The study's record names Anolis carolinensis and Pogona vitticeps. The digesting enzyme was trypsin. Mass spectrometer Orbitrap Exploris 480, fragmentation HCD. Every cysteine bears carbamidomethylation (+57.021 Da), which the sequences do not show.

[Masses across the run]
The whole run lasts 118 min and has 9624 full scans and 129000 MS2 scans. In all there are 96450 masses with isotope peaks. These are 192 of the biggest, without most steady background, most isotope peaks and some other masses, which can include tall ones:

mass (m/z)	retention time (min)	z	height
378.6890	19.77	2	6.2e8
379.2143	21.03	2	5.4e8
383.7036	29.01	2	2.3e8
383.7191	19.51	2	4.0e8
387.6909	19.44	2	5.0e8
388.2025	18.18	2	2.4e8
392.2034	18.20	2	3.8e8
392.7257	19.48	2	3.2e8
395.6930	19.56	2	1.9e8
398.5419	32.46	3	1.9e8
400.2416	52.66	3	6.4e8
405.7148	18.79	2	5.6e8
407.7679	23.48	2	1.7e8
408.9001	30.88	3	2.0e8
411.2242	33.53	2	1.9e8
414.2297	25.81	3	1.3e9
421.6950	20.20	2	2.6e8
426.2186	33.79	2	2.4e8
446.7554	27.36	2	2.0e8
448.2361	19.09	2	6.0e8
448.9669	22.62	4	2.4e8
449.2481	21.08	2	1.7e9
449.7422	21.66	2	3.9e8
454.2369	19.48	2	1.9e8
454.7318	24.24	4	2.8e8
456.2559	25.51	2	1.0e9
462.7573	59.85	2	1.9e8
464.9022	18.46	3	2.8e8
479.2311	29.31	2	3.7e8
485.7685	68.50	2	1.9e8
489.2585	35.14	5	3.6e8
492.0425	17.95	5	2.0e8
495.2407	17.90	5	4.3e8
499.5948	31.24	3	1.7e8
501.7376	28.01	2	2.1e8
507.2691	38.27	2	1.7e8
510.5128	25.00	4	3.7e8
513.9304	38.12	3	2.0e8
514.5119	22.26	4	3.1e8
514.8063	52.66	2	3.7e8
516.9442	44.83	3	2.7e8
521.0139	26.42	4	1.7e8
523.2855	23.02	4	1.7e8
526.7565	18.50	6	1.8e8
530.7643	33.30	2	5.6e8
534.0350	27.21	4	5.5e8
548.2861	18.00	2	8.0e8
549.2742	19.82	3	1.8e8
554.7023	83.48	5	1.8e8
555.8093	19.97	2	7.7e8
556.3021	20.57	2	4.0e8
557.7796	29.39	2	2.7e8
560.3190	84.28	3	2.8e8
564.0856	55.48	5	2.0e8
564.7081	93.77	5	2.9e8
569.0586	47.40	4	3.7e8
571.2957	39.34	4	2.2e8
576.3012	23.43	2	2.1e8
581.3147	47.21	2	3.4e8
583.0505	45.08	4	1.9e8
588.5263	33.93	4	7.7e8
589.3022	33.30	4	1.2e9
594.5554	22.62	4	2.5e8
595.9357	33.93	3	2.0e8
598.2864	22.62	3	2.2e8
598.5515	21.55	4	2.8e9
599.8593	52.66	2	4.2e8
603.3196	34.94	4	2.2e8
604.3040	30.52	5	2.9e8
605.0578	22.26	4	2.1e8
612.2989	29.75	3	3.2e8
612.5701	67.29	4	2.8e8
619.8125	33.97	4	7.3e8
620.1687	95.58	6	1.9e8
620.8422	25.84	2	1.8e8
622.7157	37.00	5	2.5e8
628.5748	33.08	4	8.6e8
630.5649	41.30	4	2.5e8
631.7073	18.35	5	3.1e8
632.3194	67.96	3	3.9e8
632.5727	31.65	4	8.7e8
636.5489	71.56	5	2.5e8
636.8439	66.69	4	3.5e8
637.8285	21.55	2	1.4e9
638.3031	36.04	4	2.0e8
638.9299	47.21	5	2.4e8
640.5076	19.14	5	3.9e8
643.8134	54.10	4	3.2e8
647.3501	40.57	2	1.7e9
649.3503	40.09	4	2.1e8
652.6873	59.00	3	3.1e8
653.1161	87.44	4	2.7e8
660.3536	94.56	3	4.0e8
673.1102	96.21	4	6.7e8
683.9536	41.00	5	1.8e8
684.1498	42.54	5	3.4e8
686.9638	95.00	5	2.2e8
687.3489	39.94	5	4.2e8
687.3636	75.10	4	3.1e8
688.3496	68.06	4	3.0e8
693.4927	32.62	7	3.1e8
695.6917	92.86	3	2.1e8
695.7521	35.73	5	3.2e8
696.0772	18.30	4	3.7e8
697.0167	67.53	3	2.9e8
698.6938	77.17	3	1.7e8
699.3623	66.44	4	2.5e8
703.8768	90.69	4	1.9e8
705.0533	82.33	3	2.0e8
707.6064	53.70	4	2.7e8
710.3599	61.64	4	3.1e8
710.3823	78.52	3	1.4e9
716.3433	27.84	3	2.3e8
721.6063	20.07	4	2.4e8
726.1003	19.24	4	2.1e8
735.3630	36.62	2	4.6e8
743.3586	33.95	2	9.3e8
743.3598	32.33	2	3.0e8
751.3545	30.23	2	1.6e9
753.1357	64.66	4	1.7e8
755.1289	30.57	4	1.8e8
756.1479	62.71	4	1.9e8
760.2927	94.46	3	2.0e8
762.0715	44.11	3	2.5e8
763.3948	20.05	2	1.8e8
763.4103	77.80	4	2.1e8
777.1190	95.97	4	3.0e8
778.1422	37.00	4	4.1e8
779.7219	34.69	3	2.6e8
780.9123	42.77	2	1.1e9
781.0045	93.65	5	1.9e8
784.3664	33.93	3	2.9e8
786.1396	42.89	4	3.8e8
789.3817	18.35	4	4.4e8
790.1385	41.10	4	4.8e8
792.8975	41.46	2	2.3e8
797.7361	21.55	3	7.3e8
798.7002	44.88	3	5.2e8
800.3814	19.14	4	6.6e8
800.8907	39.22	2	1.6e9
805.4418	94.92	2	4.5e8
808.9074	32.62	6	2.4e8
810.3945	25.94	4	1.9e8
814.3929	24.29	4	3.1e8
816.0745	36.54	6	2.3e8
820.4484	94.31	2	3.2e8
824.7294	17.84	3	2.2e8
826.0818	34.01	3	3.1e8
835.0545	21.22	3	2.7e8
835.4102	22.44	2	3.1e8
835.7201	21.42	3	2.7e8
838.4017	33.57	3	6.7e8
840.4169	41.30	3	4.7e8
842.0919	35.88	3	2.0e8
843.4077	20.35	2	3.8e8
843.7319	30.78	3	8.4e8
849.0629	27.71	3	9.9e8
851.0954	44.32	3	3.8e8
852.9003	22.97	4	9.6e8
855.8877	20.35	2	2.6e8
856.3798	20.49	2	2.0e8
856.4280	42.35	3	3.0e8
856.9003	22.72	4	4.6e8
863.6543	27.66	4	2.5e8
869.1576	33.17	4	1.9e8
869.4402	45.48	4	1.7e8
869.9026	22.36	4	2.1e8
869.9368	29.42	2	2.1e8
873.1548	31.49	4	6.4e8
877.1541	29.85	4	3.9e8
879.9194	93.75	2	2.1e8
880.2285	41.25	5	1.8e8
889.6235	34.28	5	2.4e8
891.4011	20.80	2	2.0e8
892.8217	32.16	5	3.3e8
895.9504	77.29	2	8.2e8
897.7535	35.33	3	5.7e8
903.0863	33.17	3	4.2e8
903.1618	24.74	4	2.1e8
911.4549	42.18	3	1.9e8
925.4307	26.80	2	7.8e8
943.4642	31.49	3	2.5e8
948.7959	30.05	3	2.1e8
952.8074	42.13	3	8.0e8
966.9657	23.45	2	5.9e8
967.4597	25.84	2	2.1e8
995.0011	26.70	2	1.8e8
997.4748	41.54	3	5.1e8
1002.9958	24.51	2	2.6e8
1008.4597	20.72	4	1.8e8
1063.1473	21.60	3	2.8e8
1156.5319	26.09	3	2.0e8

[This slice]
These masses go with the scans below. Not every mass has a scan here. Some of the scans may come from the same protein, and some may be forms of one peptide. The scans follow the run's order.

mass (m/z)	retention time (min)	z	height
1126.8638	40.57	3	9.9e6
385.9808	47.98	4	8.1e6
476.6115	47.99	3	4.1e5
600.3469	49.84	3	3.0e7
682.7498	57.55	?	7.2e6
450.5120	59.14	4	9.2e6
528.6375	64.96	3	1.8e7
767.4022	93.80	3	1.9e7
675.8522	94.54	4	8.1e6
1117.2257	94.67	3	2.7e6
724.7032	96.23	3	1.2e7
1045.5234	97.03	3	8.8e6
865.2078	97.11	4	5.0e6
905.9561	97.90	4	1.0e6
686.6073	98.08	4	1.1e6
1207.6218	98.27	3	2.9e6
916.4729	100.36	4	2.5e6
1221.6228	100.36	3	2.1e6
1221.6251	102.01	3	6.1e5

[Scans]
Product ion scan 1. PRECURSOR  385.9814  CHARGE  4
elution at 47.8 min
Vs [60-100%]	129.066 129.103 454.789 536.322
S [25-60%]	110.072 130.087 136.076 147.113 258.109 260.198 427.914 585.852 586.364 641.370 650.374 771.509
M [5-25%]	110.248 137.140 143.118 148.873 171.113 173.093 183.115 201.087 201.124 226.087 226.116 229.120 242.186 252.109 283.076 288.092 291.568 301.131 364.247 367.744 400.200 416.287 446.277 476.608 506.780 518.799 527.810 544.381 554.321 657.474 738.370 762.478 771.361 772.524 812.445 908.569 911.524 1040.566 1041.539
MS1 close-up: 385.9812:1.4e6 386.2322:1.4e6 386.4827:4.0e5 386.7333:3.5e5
Peptide: IGAEVYHNLKGVIK, high
From: Beta-enolase (ENO3, A0ABM5EJR9)
Annotation: 110.072 -> imm. H, 129.066 -> GA internal, 129.103 -> y1-H2O, 130.087 -> y1-NH3, 136.076 -> imm. Y, 143.118 -> a2, 147.113 -> y1, 171.113 -> b2, 173.093 -> AE-CO internal, 201.087 -> AE internal, 201.124 -> EV-CO internal, 229.120 -> EV internal, 242.186 -> y2-H2O, 252.109 -> HN internal, 258.109 -> GAE internal, 260.198 -> y2, 301.131 -> YH internal, 400.200 -> VYH internal, 416.287 -> y4, 446.277 -> y8-NH3++, 454.789 -> y8++, 476.608 -> y13+++, 527.810 -> y9-NH3++, 536.322 -> y9++, 544.381 -> y5, 585.852 -> y10++, 641.370 -> y11-H2O++, 650.374 -> y11++, 657.474 -> y6, 771.509 -> y7, 908.569 -> y8

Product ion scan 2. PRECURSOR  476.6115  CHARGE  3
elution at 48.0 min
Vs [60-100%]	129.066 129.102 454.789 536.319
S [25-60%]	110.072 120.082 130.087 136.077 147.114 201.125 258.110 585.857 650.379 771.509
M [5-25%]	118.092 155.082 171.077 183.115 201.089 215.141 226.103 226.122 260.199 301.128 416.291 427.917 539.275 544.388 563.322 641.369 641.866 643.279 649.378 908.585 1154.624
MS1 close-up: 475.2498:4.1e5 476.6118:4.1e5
Compared with scan 1, this peptide measures about 113.08 Da lighter. The peaks in common include scan 1's y4, y5, y7, y8, y8++, y9++, y10++ and y11++.
Peptide: GAEVYHNLKGVIK, high
From: Beta-enolase (ENO3, A0ABM5EJR9)
Annotation: 110.072 -> imm. H, 129.066 -> b2, 129.102 -> y1-H2O, 130.087 -> y1-NH3, 136.077 -> imm. Y, 147.114 -> y1, 201.089 -> AE internal, 258.110 -> b3, 260.199 -> y2, 416.291 -> y4, 454.789 -> y8++, 536.319 -> y9++, 544.388 -> y5, 585.857 -> y10++, 641.369 -> y11-H2O++, 641.866 -> y11-NH3++, 650.379 -> y11++, 771.509 -> y7, 908.585 -> y8

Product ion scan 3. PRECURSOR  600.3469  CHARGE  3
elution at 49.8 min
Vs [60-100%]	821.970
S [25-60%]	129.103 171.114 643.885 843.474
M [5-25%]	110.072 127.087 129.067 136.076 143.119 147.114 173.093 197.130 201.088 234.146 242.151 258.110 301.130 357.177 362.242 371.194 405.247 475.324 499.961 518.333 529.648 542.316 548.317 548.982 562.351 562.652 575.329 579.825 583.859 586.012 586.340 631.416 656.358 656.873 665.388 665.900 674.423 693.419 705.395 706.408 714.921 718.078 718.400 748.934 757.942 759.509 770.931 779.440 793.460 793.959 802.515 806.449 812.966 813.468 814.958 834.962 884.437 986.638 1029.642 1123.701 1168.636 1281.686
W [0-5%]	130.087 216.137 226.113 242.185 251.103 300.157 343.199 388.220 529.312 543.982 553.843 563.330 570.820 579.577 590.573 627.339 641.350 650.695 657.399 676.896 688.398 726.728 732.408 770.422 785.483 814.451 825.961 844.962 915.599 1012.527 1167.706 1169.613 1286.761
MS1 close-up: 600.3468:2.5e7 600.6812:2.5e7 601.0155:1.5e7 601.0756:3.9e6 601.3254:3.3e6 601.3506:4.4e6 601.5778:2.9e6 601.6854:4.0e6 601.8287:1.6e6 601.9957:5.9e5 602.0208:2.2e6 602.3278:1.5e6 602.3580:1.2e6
Compared with scan 1, this peptide measures about 258.12 Da heavier. Recurring here: scan 1's b2 and y1. Moved by the same mass: that scan's y2 to 518.333 (y4 here), y4 to 674.423 (y6 here), y5 to 802.515 (y7 here), y6 to 915.599 (y8 here), y7 to 1029.642 (y9 here).
Peptide: IGAEVYHNLKGVIK[Carbamyl]SK, high
From: Beta-enolase (ENO3, A0ABM5EJR9)
Annotation: 110.072 -> imm. H, 129.067 -> GA internal, 129.103 -> y1-H2O, 130.087 -> y1-NH3, 136.076 -> imm. Y, 143.119 -> a2, 147.114 -> y1, 171.114 -> b2, 173.093 -> AE-CO internal, 201.088 -> AE internal, 216.137 -> y2-H2O, 234.146 -> y2, 242.151 -> b3, 258.110 -> GAE internal, 300.157 -> AEV internal, 301.130 -> YH internal, 343.199 -> a4, 357.177 -> GAEV internal, 371.194 -> b4, 388.220 -> y3-NH3, 405.247 -> y3, 518.333 -> y4, 562.652 -> y15+++, 583.859 -> y10++, 641.350 -> b12++, 656.873 -> y11-NH3++, 657.399 -> y6-NH3, 665.388 -> y11++, 674.423 -> y6, 706.408 -> y12-NH3++, 714.921 -> y12++, 770.931 -> y13-NH3++, 779.440 -> y13++, 785.483 -> y7-NH3, 802.515 -> y7, 806.449 -> y14-NH3++, 814.958 -> y14++, 834.962 -> y15-NH3++, 843.474 -> y15++, 884.437 -> b8, 915.599 -> y8, 1029.642 -> y9, 1281.686 -> b12

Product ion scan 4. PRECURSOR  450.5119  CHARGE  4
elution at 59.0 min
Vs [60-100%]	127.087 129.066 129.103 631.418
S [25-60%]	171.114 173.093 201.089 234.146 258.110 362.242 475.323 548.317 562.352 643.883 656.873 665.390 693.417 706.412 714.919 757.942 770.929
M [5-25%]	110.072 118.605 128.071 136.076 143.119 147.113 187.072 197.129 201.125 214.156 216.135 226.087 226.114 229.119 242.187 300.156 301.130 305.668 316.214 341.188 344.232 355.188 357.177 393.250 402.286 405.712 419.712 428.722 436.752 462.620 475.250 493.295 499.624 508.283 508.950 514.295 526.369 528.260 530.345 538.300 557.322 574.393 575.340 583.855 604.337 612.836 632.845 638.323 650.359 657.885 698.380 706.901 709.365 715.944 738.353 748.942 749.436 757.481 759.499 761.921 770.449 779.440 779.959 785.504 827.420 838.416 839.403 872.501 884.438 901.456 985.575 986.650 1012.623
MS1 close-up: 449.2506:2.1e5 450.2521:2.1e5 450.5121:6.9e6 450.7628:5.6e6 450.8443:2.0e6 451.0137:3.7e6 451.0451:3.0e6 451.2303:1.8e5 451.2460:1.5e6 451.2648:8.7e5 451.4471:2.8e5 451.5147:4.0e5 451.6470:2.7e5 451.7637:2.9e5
Peptide: no peptide assigned

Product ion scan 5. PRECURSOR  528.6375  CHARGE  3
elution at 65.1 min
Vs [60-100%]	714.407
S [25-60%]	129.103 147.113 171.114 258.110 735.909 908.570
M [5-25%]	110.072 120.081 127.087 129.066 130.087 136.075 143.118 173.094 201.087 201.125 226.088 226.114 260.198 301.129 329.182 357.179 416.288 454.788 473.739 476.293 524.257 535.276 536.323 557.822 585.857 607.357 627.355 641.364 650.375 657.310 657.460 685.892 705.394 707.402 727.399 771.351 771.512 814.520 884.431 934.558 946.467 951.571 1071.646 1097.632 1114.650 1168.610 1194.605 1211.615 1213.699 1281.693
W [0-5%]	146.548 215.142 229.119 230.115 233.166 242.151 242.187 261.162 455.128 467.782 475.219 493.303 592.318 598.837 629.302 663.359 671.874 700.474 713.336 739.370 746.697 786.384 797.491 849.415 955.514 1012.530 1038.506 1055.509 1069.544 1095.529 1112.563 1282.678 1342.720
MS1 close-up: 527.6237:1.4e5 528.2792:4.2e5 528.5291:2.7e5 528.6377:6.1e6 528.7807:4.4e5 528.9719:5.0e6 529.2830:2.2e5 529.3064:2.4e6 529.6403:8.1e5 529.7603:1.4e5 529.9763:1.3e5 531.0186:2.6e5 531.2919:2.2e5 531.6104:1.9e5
Against scan 1, the neutral mass is about 42.99 Da heavier. Shared peaks include scan 1's b2, y1, y2 and y4. Moved by the same mass, divided by the ion's charge: scan 1's y6 to 700.474, y7 to 814.520, y8 to 951.571, y8++ to 476.293, y9++ to 557.822.
Peptide: IGAEVYHNLK[Carbamyl]GVIK, high
From: Beta-enolase (ENO3, A0ABM5EJR9)
Annotation: 110.072 -> imm. H, 129.103 -> y1-H2O, 130.087 -> y1-NH3, 136.075 -> imm. Y, 143.118 -> a2, 147.113 -> y1, 171.114 -> b2, 242.151 -> b3, 242.187 -> y2-H2O, 258.110 -> GAE internal, 260.198 -> y2, 357.179 -> GAEV internal, 416.288 -> y4, 467.782 -> y8-NH3++, 476.293 -> y8++, 557.822 -> y9++, 598.837 -> y10-NH3++, 607.357 -> y10++, 663.359 -> y11-NH3++, 671.874 -> y11++, 700.474 -> y6, 707.402 -> y12++, 727.399 -> y13-NH3++, 735.909 -> y13++, 797.491 -> y7-NH3, 814.520 -> y7, 884.431 -> b8, 934.558 -> y8-NH3, 951.571 -> y8, 1114.650 -> y9, 1168.610 -> b10, 1213.699 -> y10

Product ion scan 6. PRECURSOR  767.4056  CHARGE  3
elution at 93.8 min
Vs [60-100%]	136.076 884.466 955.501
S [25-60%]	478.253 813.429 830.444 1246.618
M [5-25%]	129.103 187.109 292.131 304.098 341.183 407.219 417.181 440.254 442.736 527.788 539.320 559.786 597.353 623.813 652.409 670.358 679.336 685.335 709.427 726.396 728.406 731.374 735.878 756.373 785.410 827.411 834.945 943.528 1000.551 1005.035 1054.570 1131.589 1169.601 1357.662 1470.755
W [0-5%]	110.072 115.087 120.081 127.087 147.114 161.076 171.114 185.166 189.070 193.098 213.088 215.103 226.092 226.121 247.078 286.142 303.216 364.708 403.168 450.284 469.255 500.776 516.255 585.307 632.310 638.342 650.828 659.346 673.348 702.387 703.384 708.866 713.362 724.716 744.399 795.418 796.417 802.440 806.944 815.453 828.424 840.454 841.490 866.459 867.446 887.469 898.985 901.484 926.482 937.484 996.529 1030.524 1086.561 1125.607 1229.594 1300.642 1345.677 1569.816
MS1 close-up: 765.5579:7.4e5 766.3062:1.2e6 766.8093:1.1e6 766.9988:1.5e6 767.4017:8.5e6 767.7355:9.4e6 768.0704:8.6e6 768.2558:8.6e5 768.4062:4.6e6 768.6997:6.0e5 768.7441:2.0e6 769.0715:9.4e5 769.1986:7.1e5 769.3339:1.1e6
Peptide: AGYPDKVVIGMDVAASEFFRK, high
From: Beta-enolase (ENO3, A0ABM5EJR9)
Annotation: 120.081 -> imm. F, 129.103 -> y1-H2O, 136.076 -> imm. Y, 147.114 -> y1, 161.076 -> GM-CO internal, 171.114 -> IG internal, 187.109 -> DV-CO internal, 189.070 -> GM internal, 213.088 -> PD internal, 215.103 -> DV internal, 247.078 -> MD internal, 286.142 -> DVA internal, 292.131 -> b3, 303.216 -> y2, 304.098 -> GMD internal, 341.183 -> PDK internal, 403.168 -> GMDV internal, 407.219 -> y6++, 417.181 -> IGMD internal, 440.254 -> PDKV internal, 442.736 -> y7++, 450.284 -> y3, 469.255 -> y8-H2O++, 478.253 -> y8++, 500.776 -> b10++, 527.788 -> y9++, 539.320 -> PDKVV internal, 585.307 -> y10++, 597.353 -> y4, 623.813 -> b12++, 632.310 -> b6, 650.828 -> y11++, 652.409 -> PDKVVI internal, 670.358 -> y18+++, 673.348 -> b13++, 679.336 -> y12++, 703.384 -> a7, 708.866 -> b14++, 713.362 -> b7-H2O, 724.716 -> y19+++, 726.396 -> y5, 731.374 -> b7, 735.878 -> y13++, 785.410 -> y14++, 795.418 -> y6-H2O, 813.429 -> y6, 830.444 -> b8, 834.945 -> y15++, 866.459 -> y7-H2O, 867.446 -> y7-NH3, 884.466 -> y7, 943.528 -> b9, 955.501 -> y8, 996.529 -> y18-NH3++, 1000.551 -> b10, 1005.035 -> y18++, 1054.570 -> y9, 1086.561 -> y19++, 1131.589 -> b11, 1169.601 -> y10, 1229.594 -> b12-NH3, 1246.618 -> b12, 1300.642 -> y11, 1345.677 -> b13, 1357.662 -> y12, 1470.755 -> y13, 1569.816 -> y14

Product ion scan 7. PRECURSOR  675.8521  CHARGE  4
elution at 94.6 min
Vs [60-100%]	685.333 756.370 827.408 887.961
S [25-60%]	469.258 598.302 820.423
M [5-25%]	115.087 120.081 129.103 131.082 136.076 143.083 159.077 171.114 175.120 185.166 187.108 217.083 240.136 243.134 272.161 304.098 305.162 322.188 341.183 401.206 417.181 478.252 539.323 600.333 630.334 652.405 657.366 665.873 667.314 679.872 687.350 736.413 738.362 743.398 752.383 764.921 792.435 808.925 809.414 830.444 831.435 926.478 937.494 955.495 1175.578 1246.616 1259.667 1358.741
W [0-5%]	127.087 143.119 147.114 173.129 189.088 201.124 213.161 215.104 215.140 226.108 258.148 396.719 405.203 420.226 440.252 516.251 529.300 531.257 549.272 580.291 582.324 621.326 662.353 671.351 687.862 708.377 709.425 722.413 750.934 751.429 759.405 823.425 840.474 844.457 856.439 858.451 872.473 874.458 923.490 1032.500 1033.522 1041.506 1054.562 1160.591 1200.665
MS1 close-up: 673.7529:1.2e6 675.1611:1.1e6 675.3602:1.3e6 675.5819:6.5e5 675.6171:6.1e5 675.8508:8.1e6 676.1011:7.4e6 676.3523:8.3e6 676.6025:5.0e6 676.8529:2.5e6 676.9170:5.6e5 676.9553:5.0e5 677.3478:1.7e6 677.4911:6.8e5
Peptide: SAIEKAGYPDKVVIGMDVAASEFFR, very high
From: Beta-enolase (ENO3, A0ABM5EJR9)
Annotation: 115.087 -> AA-CO internal, 120.081 -> imm. F, 131.082 -> a2, 136.076 -> imm. Y, 143.083 -> AA internal, 143.119 -> IG-CO internal, 159.077 -> b2, 171.114 -> IG internal, 175.120 -> y1, 185.166 -> VI-CO internal, 187.108 -> DV-CO internal, 189.088 -> SE-CO internal, 213.161 -> VI internal, 215.104 -> DV internal, 215.140 -> IE-CO internal, 217.083 -> SE internal, 240.136 -> EK-H2O internal, 243.134 -> IE internal, 258.148 -> EK internal, 272.161 -> b3, 304.098 -> GMD internal, 305.162 -> y2-NH3, 322.188 -> y2, 341.183 -> PDK internal, 401.206 -> b4, 405.203 -> y7-H2O++, 417.181 -> IGMD internal, 420.226 -> KAGY internal, 440.252 -> PDKV internal, 469.258 -> y3, 529.300 -> b5, 539.323 -> PDKVV internal, 580.291 -> y4-H2O, 582.324 -> b6-H2O, 598.302 -> y4, 600.333 -> b6, 621.326 -> b12-H2O++, 630.334 -> b12++, 652.405 -> PDKVVI internal, 671.351 -> prec-H2O++++, 679.872 -> b13++, 685.333 -> y5, 736.413 -> b14++, 738.362 -> y6-H2O, 756.370 -> y6, 764.921 -> b15++, 820.423 -> b8, 827.408 -> y7, 830.444 -> b16++, 887.961 -> b17++, 926.478 -> y8, 937.494 -> b18++, 1032.500 -> b10, 1041.506 -> y9, 1160.591 -> b11, 1259.667 -> b12, 1358.741 -> b13

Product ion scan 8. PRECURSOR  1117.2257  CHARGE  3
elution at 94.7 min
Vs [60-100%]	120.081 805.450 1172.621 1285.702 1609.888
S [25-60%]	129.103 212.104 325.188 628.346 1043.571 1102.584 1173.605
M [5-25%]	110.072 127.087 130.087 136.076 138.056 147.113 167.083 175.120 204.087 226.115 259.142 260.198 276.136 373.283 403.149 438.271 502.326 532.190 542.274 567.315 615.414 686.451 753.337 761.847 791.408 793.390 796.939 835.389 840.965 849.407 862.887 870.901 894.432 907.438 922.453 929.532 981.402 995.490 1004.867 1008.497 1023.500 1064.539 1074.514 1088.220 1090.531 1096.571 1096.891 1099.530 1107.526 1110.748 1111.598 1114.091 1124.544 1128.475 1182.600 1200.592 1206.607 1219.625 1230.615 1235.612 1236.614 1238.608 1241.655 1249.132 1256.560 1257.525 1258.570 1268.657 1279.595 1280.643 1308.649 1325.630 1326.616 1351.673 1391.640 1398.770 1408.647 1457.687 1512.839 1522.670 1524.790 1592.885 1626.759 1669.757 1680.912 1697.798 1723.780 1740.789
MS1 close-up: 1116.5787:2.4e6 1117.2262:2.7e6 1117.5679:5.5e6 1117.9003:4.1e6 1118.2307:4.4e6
Peptide: SK[Carbamyl]YGKDATNVGDEGGFAPNILENNEALELLK, moderate; else SKYGK[Carbamyl]DATNVGDEGGFAPNILENNEALELLK, very low
The site of the modification is ambiguous.
From: Beta-enolase (ENO3, A0ABM5EJR9)
Annotation (first sequence): 120.081 -> imm. F, 129.103 -> y1-H2O, 130.087 -> y1-NH3, 136.076 -> imm. Y, 147.113 -> y1, 212.104 -> PN internal, 259.142 -> b2, 260.198 -> y2, 276.136 -> GFA internal, 325.188 -> PNI internal, 373.283 -> y3, 438.271 -> PNIL internal, 502.326 -> y4, 567.315 -> PNILE internal, 615.414 -> y5, 686.451 -> y6, 753.337 -> b15-NH3++, 761.847 -> b15++, 793.390 -> b7, 796.939 -> y14-NH3++, 805.450 -> y14++, 835.389 -> b16++, 840.965 -> y15++, 870.901 -> b17++, 894.432 -> b8, 929.532 -> y8, 1043.571 -> y9, 1088.220 -> y30+++, 1090.531 -> b10-NH3, 1172.621 -> y10, 1219.625 -> y23-H2O++, 1279.595 -> b12, 1285.702 -> y11, 1398.770 -> y12, 1408.647 -> b13, 1512.839 -> y13, 1522.670 -> b15, 1592.885 -> y14-NH3, 1609.888 -> y14, 1669.757 -> b16, 1680.912 -> y15, 1723.780 -> b17-NH3, 1740.789 -> b17

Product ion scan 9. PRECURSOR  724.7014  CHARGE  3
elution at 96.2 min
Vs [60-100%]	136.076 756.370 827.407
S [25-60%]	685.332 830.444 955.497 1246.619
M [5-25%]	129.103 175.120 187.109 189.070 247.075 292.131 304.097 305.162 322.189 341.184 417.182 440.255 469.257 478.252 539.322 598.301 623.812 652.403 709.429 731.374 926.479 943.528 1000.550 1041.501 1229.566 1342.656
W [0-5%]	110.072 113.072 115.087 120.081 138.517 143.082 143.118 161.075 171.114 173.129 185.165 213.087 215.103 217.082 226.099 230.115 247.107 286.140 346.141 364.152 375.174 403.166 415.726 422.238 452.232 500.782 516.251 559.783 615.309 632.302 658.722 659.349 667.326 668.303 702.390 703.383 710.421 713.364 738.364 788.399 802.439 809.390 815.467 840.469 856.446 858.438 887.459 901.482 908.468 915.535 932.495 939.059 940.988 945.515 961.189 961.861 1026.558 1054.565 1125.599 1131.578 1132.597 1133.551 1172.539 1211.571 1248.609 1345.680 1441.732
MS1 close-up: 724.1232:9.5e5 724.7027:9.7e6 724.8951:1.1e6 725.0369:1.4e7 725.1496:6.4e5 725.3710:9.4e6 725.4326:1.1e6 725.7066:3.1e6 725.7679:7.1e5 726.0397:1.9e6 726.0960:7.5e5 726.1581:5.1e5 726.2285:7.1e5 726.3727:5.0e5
Against scan 6, the neutral mass is about 128.11 Da lighter. Shared peaks include scan 6's b7, b8, b9, b10, b10++, b12, b12++ and b13. Moved by the same mass: that scan's y6 to 685.332 (y5 here), y7 to 756.370 (y6 here), y8 to 827.407 (y7 here), y9 to 926.479 (y8 here), y10 to 1041.501 (y9 here).
Peptide: AGYPDKVVIGMDVAASEFFR, very high
From: Beta-enolase (ENO3, A0ABM5EJR9)
Annotation: 115.087 -> AA-CO internal, 120.081 -> imm. F, 136.076 -> imm. Y, 143.082 -> AA internal, 143.118 -> IG-CO internal, 161.075 -> GM-CO internal, 171.114 -> IG internal, 175.120 -> y1, 187.109 -> DV-CO internal, 189.070 -> GM internal, 213.087 -> PD internal, 215.103 -> DV internal, 217.082 -> SE internal, 230.115 -> AAS internal, 247.075 -> MD internal, 286.140 -> DVA internal, 292.131 -> b3, 304.097 -> GMD internal, 305.162 -> y2-NH3, 322.189 -> y2, 341.184 -> PDK internal, 346.141 -> SEF-H2O internal, 364.152 -> SEF internal, 403.166 -> GMDV internal, 415.726 -> b8++, 417.182 -> IGMD internal, 440.255 -> PDKV internal, 452.232 -> y3-NH3, 469.257 -> y3, 500.782 -> b10++, 539.322 -> PDKVV internal, 598.301 -> y4, 623.812 -> b12++, 632.302 -> b6, 652.403 -> PDKVVI internal, 667.326 -> y5-H2O, 668.303 -> y5-NH3, 685.332 -> y5, 703.383 -> a7, 713.364 -> b7-H2O, 731.374 -> b7, 738.364 -> y6-H2O, 756.370 -> y6, 809.390 -> y7-H2O, 827.407 -> y7, 830.444 -> b8, 908.468 -> y8-H2O, 915.535 -> a9, 926.479 -> y8, 940.988 -> y17++, 943.528 -> b9, 1000.550 -> b10, 1041.501 -> y9, 1172.539 -> y10, 1229.566 -> y11, 1246.619 -> b12, 1342.656 -> y12, 1345.680 -> b13, 1441.732 -> y13

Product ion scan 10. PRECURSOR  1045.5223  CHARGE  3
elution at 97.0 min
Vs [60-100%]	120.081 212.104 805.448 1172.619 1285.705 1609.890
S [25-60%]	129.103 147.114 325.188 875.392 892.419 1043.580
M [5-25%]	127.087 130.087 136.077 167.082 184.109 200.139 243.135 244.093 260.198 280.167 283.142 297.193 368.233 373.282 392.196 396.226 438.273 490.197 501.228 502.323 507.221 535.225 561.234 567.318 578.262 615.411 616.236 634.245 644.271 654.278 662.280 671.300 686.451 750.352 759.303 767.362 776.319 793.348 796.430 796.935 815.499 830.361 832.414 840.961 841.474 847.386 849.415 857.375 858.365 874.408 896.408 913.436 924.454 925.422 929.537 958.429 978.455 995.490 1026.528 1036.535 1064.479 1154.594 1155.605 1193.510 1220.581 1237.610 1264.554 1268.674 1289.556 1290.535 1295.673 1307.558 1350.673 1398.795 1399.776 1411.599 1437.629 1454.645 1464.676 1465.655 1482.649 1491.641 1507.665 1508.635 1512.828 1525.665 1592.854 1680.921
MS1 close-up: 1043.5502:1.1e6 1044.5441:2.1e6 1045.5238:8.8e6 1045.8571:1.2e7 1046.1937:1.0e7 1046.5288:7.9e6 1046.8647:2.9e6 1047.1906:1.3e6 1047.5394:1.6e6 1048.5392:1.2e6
Peptide: YGK[Carbamyl]DATNVGDEGGFAPNILENNEALELLK, moderate; else [Carbamyl]-YGKDATNVGDEGGFAPNILENNEALELLK, very low
The site of the modification is ambiguous.
From: Beta-enolase (ENO3, A0ABM5EJR9)
Annotation (first sequence): 120.081 -> imm. F, 129.103 -> y1-H2O, 130.087 -> y1-NH3, 136.077 -> imm. Y, 147.114 -> y1, 184.109 -> PN-CO internal, 212.104 -> PN internal, 243.135 -> LE internal, 244.093 -> EN internal, 260.198 -> y2, 283.142 -> APN internal, 325.188 -> PNI internal, 373.282 -> y3, 392.196 -> b3, 396.226 -> APNI internal, 438.273 -> PNIL internal, 490.197 -> b4-NH3, 502.323 -> y4, 507.221 -> b4, 561.234 -> b5-NH3, 567.318 -> PNILE internal, 578.262 -> b5, 615.411 -> y5, 654.278 -> b13++, 662.280 -> b6-NH3, 686.451 -> y6, 776.319 -> b7-NH3, 793.348 -> b7, 796.430 -> y14-H2O++, 796.935 -> y14-NH3++, 805.448 -> y14++, 815.499 -> y7, 840.961 -> y15++, 874.408 -> b8-H2O, 875.392 -> b8-NH3, 892.419 -> b8, 925.422 -> b18++, 929.537 -> y8, 1043.580 -> y9, 1064.479 -> b10, 1154.594 -> y10-H2O, 1155.605 -> y10-NH3, 1172.619 -> y10, 1193.510 -> b11, 1268.674 -> y11-NH3, 1285.705 -> y11, 1289.556 -> b13-H2O, 1290.535 -> b13-NH3, 1307.558 -> b13, 1398.795 -> y12, 1454.645 -> b14, 1507.665 -> b15-H2O, 1508.635 -> b15-NH3, 1512.828 -> y13, 1525.665 -> b15, 1592.854 -> y14-NH3, 1609.890 -> y14, 1680.921 -> y15

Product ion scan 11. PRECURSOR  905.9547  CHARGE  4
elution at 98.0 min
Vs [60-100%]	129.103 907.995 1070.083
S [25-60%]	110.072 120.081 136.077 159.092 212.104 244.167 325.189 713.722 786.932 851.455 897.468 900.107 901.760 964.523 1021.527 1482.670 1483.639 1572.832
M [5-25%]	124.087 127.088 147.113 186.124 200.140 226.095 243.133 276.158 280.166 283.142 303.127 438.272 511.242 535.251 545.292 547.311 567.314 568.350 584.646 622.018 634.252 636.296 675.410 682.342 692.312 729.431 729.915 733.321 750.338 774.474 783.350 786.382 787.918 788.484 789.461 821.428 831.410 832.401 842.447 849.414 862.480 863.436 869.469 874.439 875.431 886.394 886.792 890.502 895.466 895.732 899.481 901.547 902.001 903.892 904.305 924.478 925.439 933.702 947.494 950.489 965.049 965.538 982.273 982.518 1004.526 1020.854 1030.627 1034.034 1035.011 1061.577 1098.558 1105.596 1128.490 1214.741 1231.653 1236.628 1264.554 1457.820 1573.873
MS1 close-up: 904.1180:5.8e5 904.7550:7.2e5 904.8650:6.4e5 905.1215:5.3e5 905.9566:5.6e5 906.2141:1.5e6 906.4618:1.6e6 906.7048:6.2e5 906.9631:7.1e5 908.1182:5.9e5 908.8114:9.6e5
Peptide: YGKDATNVGDEGGFAPNILENN[Deamidated]EALELLKSAIEK, low; else YGKDATNVGDEGGFAPNILEN[Deamidated]NEALELLKSAIEK, low
The site of the modification is ambiguous.
From: Beta-enolase (ENO3, A0ABM5EJR9)
Annotation (first sequence): 120.081 -> imm. F, 129.103 -> y1-H2O, 136.077 -> imm. Y, 147.113 -> y1, 276.158 -> y2, 283.142 -> APN internal, 325.189 -> PNI internal, 438.272 -> PNIL internal, 511.242 -> b10++, 535.251 -> b5, 547.311 -> y5, 567.314 -> PNILE internal, 636.296 -> b6, 675.410 -> y6, 713.722 -> y19+++, 729.915 -> y13++, 733.321 -> b7-NH3, 750.338 -> b7, 786.932 -> y14++, 788.484 -> y7, 831.410 -> b8-H2O, 842.447 -> y15-H2O++, 849.414 -> b8, 851.455 -> y15++, 899.481 -> y16-NH3++, 907.995 -> y16++, 964.523 -> y17++, 1030.627 -> y9, 1061.577 -> y19-NH3++, 1070.083 -> y19++, 1105.596 -> y20++, 1214.741 -> y11, 1264.554 -> b13, 1482.670 -> b15, 1572.832 -> y14

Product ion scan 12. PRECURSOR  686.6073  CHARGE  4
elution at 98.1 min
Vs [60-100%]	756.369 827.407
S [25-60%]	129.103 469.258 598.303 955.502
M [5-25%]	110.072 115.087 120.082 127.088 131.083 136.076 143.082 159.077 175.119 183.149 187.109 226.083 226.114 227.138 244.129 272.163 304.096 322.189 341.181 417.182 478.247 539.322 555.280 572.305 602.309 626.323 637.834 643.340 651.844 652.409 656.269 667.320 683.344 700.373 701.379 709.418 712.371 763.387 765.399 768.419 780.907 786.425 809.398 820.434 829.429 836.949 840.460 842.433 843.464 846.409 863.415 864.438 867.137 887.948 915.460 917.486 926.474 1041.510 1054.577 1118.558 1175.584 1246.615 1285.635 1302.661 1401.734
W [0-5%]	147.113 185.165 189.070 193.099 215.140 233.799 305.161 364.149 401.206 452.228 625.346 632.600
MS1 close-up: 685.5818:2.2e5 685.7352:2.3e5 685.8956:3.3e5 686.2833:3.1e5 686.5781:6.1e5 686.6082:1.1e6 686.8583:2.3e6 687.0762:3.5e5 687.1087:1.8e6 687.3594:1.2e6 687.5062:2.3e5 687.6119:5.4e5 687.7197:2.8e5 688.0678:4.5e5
Relative to scan 7, this peptide measures about 43.02 Da heavier. The peaks in common include that scan's y1, y2, y3, y4, y6, y7, y8 and y9. Shifted by that mass, divided by the ion's charge: scan 7's b6 to 643.340, b12 to 1302.661, b12++ to 651.844, b13 to 1401.734, b13++ to 701.379.
Peptide: SAIEK[Carbamyl]AGYPDKVVIGMDVAASEFFR, moderate
From: Beta-enolase (ENO3, A0ABM5EJR9), if the peptide is right
Annotation: 115.087 -> AA-CO internal, 120.082 -> imm. F, 131.083 -> a2, 136.076 -> imm. Y, 143.082 -> AA internal, 159.077 -> b2, 175.119 -> y1, 189.070 -> GM internal, 244.129 -> DK internal, 272.163 -> b3, 304.096 -> GMD internal, 305.161 -> y2-NH3, 322.189 -> y2, 341.181 -> PDK internal, 401.206 -> b4, 417.182 -> IGMD internal, 452.228 -> y3-NH3, 469.258 -> y3, 539.322 -> PDKVV internal, 555.280 -> b5-NH3, 572.305 -> b5, 598.303 -> y4, 602.309 -> b11++, 626.323 -> b6-NH3, 643.340 -> b6, 651.844 -> b12++, 652.409 -> PDKVVI internal, 667.320 -> y5-H2O, 683.344 -> b7-NH3, 700.373 -> b7, 701.379 -> b13++, 712.371 -> y13-H2O++, 756.369 -> y6, 786.425 -> b15++, 809.398 -> y7-H2O, 827.407 -> y7, 846.409 -> b8-NH3, 863.415 -> b8, 926.474 -> y8, 1041.510 -> y9, 1285.635 -> b12-NH3, 1302.661 -> b12, 1401.734 -> b13

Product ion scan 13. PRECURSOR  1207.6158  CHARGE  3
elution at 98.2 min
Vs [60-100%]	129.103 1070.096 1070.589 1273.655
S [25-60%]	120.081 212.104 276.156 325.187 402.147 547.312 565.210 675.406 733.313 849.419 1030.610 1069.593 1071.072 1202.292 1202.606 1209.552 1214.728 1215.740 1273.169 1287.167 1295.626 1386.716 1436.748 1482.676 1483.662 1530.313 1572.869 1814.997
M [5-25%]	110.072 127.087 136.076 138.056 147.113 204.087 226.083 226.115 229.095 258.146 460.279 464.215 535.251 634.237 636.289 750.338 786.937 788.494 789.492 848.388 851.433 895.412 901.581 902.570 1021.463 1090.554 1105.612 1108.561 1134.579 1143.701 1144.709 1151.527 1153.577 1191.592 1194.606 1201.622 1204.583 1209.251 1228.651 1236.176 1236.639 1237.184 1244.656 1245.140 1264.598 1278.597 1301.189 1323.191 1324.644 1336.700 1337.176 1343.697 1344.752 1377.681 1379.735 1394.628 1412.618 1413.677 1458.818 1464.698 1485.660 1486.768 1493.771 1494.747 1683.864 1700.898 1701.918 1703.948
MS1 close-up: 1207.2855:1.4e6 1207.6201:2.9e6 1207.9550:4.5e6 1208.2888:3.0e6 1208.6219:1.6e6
Peptide: YGKDATNVGDEGGFAPNILENN[Deamidated]EALELLKSAIEK, moderate; else YGKDATNVGDEGGFAPNILEN[Deamidated]NEALELLKSAIEK, very low
The site of the modification is ambiguous.
From: Beta-enolase (ENO3, A0ABM5EJR9)
Annotation (first sequence): 120.081 -> imm. F, 129.103 -> y1-H2O, 136.076 -> imm. Y, 147.113 -> y1, 258.146 -> y2-H2O, 276.156 -> y2, 325.187 -> PNI internal, 460.279 -> y4, 464.215 -> b4, 535.251 -> b5, 547.312 -> y5, 636.289 -> b6, 675.406 -> y6, 733.313 -> b7-NH3, 750.338 -> b7, 786.937 -> y14++, 788.494 -> y7, 849.419 -> b8, 851.433 -> y15++, 895.412 -> b18-NH3++, 901.581 -> y8, 1021.463 -> b10, 1030.610 -> y9, 1070.096 -> y19++, 1070.589 -> y19++ 13C, 1105.612 -> y20++, 1143.701 -> y10, 1201.622 -> prec-H2O+++, 1214.728 -> y11, 1215.740 -> y11 13C, 1236.176 -> y23++, 1377.681 -> y26-H2O++, 1386.716 -> y26++, 1458.818 -> y13, 1464.698 -> b28-H2O++, 1482.676 -> b15, 1572.869 -> y14, 1683.864 -> y15-H2O, 1700.898 -> y32++, 1701.918 -> y15, 1814.997 -> y16

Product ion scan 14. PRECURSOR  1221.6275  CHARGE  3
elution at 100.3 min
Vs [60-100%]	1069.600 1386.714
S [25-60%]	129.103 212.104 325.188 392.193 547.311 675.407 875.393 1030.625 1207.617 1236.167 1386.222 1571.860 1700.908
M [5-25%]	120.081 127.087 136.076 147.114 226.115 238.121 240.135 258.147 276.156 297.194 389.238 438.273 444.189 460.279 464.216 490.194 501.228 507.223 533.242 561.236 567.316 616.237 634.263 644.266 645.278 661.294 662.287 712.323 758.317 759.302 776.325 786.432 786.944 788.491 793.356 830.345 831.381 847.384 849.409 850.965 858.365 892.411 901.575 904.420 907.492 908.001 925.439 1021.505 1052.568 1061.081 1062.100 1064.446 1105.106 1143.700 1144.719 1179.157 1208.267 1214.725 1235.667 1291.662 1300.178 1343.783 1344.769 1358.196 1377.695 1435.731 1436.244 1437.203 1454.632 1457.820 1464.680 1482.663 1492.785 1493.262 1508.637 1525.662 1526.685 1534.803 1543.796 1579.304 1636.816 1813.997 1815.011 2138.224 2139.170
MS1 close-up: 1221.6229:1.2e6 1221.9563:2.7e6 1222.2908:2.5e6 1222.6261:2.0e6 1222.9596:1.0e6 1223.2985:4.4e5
Peptide: YGK[Carbamyl]DATNVGDEGGFAPNILENNEALELLKSAIEK, high
From: Beta-enolase (ENO3, A0ABM5EJR9)
Annotation: 120.081 -> imm. F, 129.103 -> y1-H2O, 136.076 -> imm. Y, 147.114 -> y1, 212.104 -> PN internal, 258.147 -> y2-H2O, 276.156 -> y2, 325.188 -> PNI internal, 389.238 -> y3, 392.193 -> b3, 438.273 -> PNIL internal, 460.279 -> y4, 490.194 -> b4-NH3, 507.223 -> b4, 547.311 -> y5, 561.236 -> b5-NH3, 567.316 -> PNILE internal, 645.278 -> b13-H2O++, 661.294 -> b6-H2O, 662.287 -> b6-NH3, 675.407 -> y6, 776.325 -> b7-NH3, 786.432 -> y14++, 788.491 -> y7, 793.356 -> b7, 850.965 -> y15++, 875.393 -> b8-NH3, 892.411 -> b8, 901.575 -> y8, 907.492 -> y16++, 908.001 -> y16++ 13C, 925.439 -> b18++, 1030.625 -> y9, 1061.081 -> y19-NH3++, 1064.446 -> b10, 1069.600 -> y19++, 1105.106 -> y20++, 1143.700 -> y10, 1214.725 -> y11, 1235.667 -> y23++, 1236.167 -> y23++ 13C, 1291.662 -> y24-NH3++, 1300.178 -> y24++, 1343.783 -> y12, 1377.695 -> y26-NH3++, 1386.222 -> y26++, 1386.714 -> y26++ 13C, 1435.731 -> y27++, 1436.244 -> y27++ 13C, 1454.632 -> b14, 1457.820 -> y13, 1492.785 -> y28++, 1508.637 -> b15-NH3, 1525.662 -> b15, 1534.803 -> y29-NH3++, 1571.860 -> y14, 1700.908 -> y15, 1813.997 -> y16, 1815.011 -> y16 13C

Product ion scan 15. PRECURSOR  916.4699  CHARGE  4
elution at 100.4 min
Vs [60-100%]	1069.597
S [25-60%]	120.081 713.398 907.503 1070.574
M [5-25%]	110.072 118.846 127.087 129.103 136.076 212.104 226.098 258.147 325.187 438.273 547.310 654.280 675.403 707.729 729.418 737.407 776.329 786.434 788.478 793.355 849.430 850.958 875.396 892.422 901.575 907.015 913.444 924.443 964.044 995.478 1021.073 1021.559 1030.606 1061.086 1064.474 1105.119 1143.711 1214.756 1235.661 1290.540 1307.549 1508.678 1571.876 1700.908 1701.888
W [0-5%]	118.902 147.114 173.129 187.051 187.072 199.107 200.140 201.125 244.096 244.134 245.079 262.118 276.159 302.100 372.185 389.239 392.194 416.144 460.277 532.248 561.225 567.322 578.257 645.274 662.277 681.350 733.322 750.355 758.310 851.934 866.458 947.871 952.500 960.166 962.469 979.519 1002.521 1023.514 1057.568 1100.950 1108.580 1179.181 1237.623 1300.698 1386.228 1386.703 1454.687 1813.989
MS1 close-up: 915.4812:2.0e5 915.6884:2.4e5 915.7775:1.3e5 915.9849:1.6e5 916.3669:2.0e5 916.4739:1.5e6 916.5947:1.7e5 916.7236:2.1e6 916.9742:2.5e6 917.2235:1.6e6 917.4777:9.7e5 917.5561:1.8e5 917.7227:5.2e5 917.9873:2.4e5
Same neutral mass as scan 14, in a different charge state and at about the same time. Shared peaks include that scan's y15, y15++, y16, y16++, y19++, y20++, y23++ and y26++.
Peptide: YGK[Carbamyl]DATNVGDEGGFAPNILENNEALELLKSAIEK, low; else [Carbamyl]-YGKDATNVGDEGGFAPNILENNEALELLKSAIEK, very low
The site of the modification is ambiguous.
From: Beta-enolase (ENO3, A0ABM5EJR9)
Annotation (first sequence): 120.081 -> imm. F, 129.103 -> y1-H2O, 136.076 -> imm. Y, 147.114 -> y1, 187.072 -> DA internal, 212.104 -> PN internal, 244.096 -> EN internal, 245.079 -> DE internal, 258.147 -> y2-H2O, 262.118 -> GGF internal, 276.159 -> y2, 302.100 -> GDE internal, 325.187 -> PNI internal, 389.239 -> y3, 392.194 -> b3, 438.273 -> PNIL internal, 460.277 -> y4, 547.310 -> y5, 561.225 -> b5-NH3, 578.257 -> b5, 645.274 -> b13-H2O++, 654.280 -> b13++, 662.277 -> b6-NH3, 675.403 -> y6, 713.398 -> y19+++, 729.418 -> y13++, 776.329 -> b7-NH3, 786.434 -> y14++, 788.478 -> y7, 793.355 -> b7, 850.958 -> y15++, 875.396 -> b8-NH3, 892.422 -> b8, 901.575 -> y8, 907.503 -> y16++, 964.044 -> y17++, 1021.073 -> y18++, 1030.606 -> y9, 1061.086 -> y19-NH3++, 1064.474 -> b10, 1069.597 -> y19++, 1105.119 -> y20++, 1143.711 -> y10, 1214.756 -> y11, 1235.661 -> y23++, 1290.540 -> b13-NH3, 1307.549 -> b13, 1386.228 -> y26++, 1571.876 -> y14, 1700.908 -> y15, 1813.989 -> y16

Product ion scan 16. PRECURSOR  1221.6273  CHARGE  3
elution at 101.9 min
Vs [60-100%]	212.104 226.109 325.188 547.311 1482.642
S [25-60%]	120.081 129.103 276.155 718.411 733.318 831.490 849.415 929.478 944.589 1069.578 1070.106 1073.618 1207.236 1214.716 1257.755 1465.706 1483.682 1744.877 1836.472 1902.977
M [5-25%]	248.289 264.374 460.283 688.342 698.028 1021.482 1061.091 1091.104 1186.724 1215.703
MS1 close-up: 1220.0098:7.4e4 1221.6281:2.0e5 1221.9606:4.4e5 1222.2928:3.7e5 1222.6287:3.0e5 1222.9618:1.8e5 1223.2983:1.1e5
Peptide: YGKDATNVGDEGGFAPNILENNEALELLK[Carbamyl]SAIEK, low
From: Beta-enolase (ENO3, A0ABM5EJR9), if the peptide is right
Annotation: 120.081 -> imm. F, 129.103 -> y1-H2O, 212.104 -> PN internal, 276.155 -> y2, 325.188 -> PNI internal, 460.283 -> y4, 547.311 -> y5, 718.411 -> y6, 733.318 -> b7-NH3, 831.490 -> y7, 849.415 -> b8, 944.589 -> y8, 1021.482 -> b10, 1073.618 -> y9, 1091.104 -> y19++, 1186.724 -> y10, 1257.755 -> y11, 1482.642 -> b15

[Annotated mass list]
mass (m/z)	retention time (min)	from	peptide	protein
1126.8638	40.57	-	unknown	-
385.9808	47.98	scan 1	IGAEVYHNLKGVIK	ENO3
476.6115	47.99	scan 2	GAEVYHNLKGVIK	ENO3
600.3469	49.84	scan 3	IGAEVYHNLKGVIK[Carbamyl]SK	ENO3
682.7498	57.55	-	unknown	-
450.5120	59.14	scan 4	unknown	-
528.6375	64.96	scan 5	IGAEVYHNLK[Carbamyl]GVIK	ENO3
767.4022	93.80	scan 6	AGYPDKVVIGMDVAASEFFRK	ENO3
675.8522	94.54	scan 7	SAIEKAGYPDKVVIGMDVAASEFFR	ENO3
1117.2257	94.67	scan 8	SK[Carbamyl]YGKDATNVGDEGGFAPNILENNEALELLK (site uncertain)	ENO3
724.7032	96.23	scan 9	AGYPDKVVIGMDVAASEFFR	ENO3
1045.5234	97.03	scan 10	YGK[Carbamyl]DATNVGDEGGFAPNILENNEALELLK (site uncertain)	ENO3
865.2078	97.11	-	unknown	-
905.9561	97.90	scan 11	YGKDATNVGDEGGFAPNILENN[Deamidated]EALELLKSAIEK (site uncertain)	ENO3
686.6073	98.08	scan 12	SAIEK[Carbamyl]AGYPDKVVIGMDVAASEFFR (uncertain)	ENO3, if the peptide is right
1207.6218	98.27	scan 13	YGKDATNVGDEGGFAPNILENN[Deamidated]EALELLKSAIEK (site uncertain)	ENO3
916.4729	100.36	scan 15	YGK[Carbamyl]DATNVGDEGGFAPNILENNEALELLKSAIEK (site uncertain)	ENO3
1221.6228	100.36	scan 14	YGK[Carbamyl]DATNVGDEGGFAPNILENNEALELLKSAIEK	ENO3
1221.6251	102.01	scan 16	YGKDATNVGDEGGFAPNILENNEALELLK[Carbamyl]SAIEK (only a guess)	ENO3, if the peptide is right

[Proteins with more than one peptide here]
- Scans 1, 2, 3, 5, 6, 7, 8, 9, 10, 11, 13, 14 and 15: 9 peptides of Beta-enolase (ENO3, A0ABM5EJR9). These scans cover residues 184-254 of its 434 residues. Scans 12 and 16 may belong here too.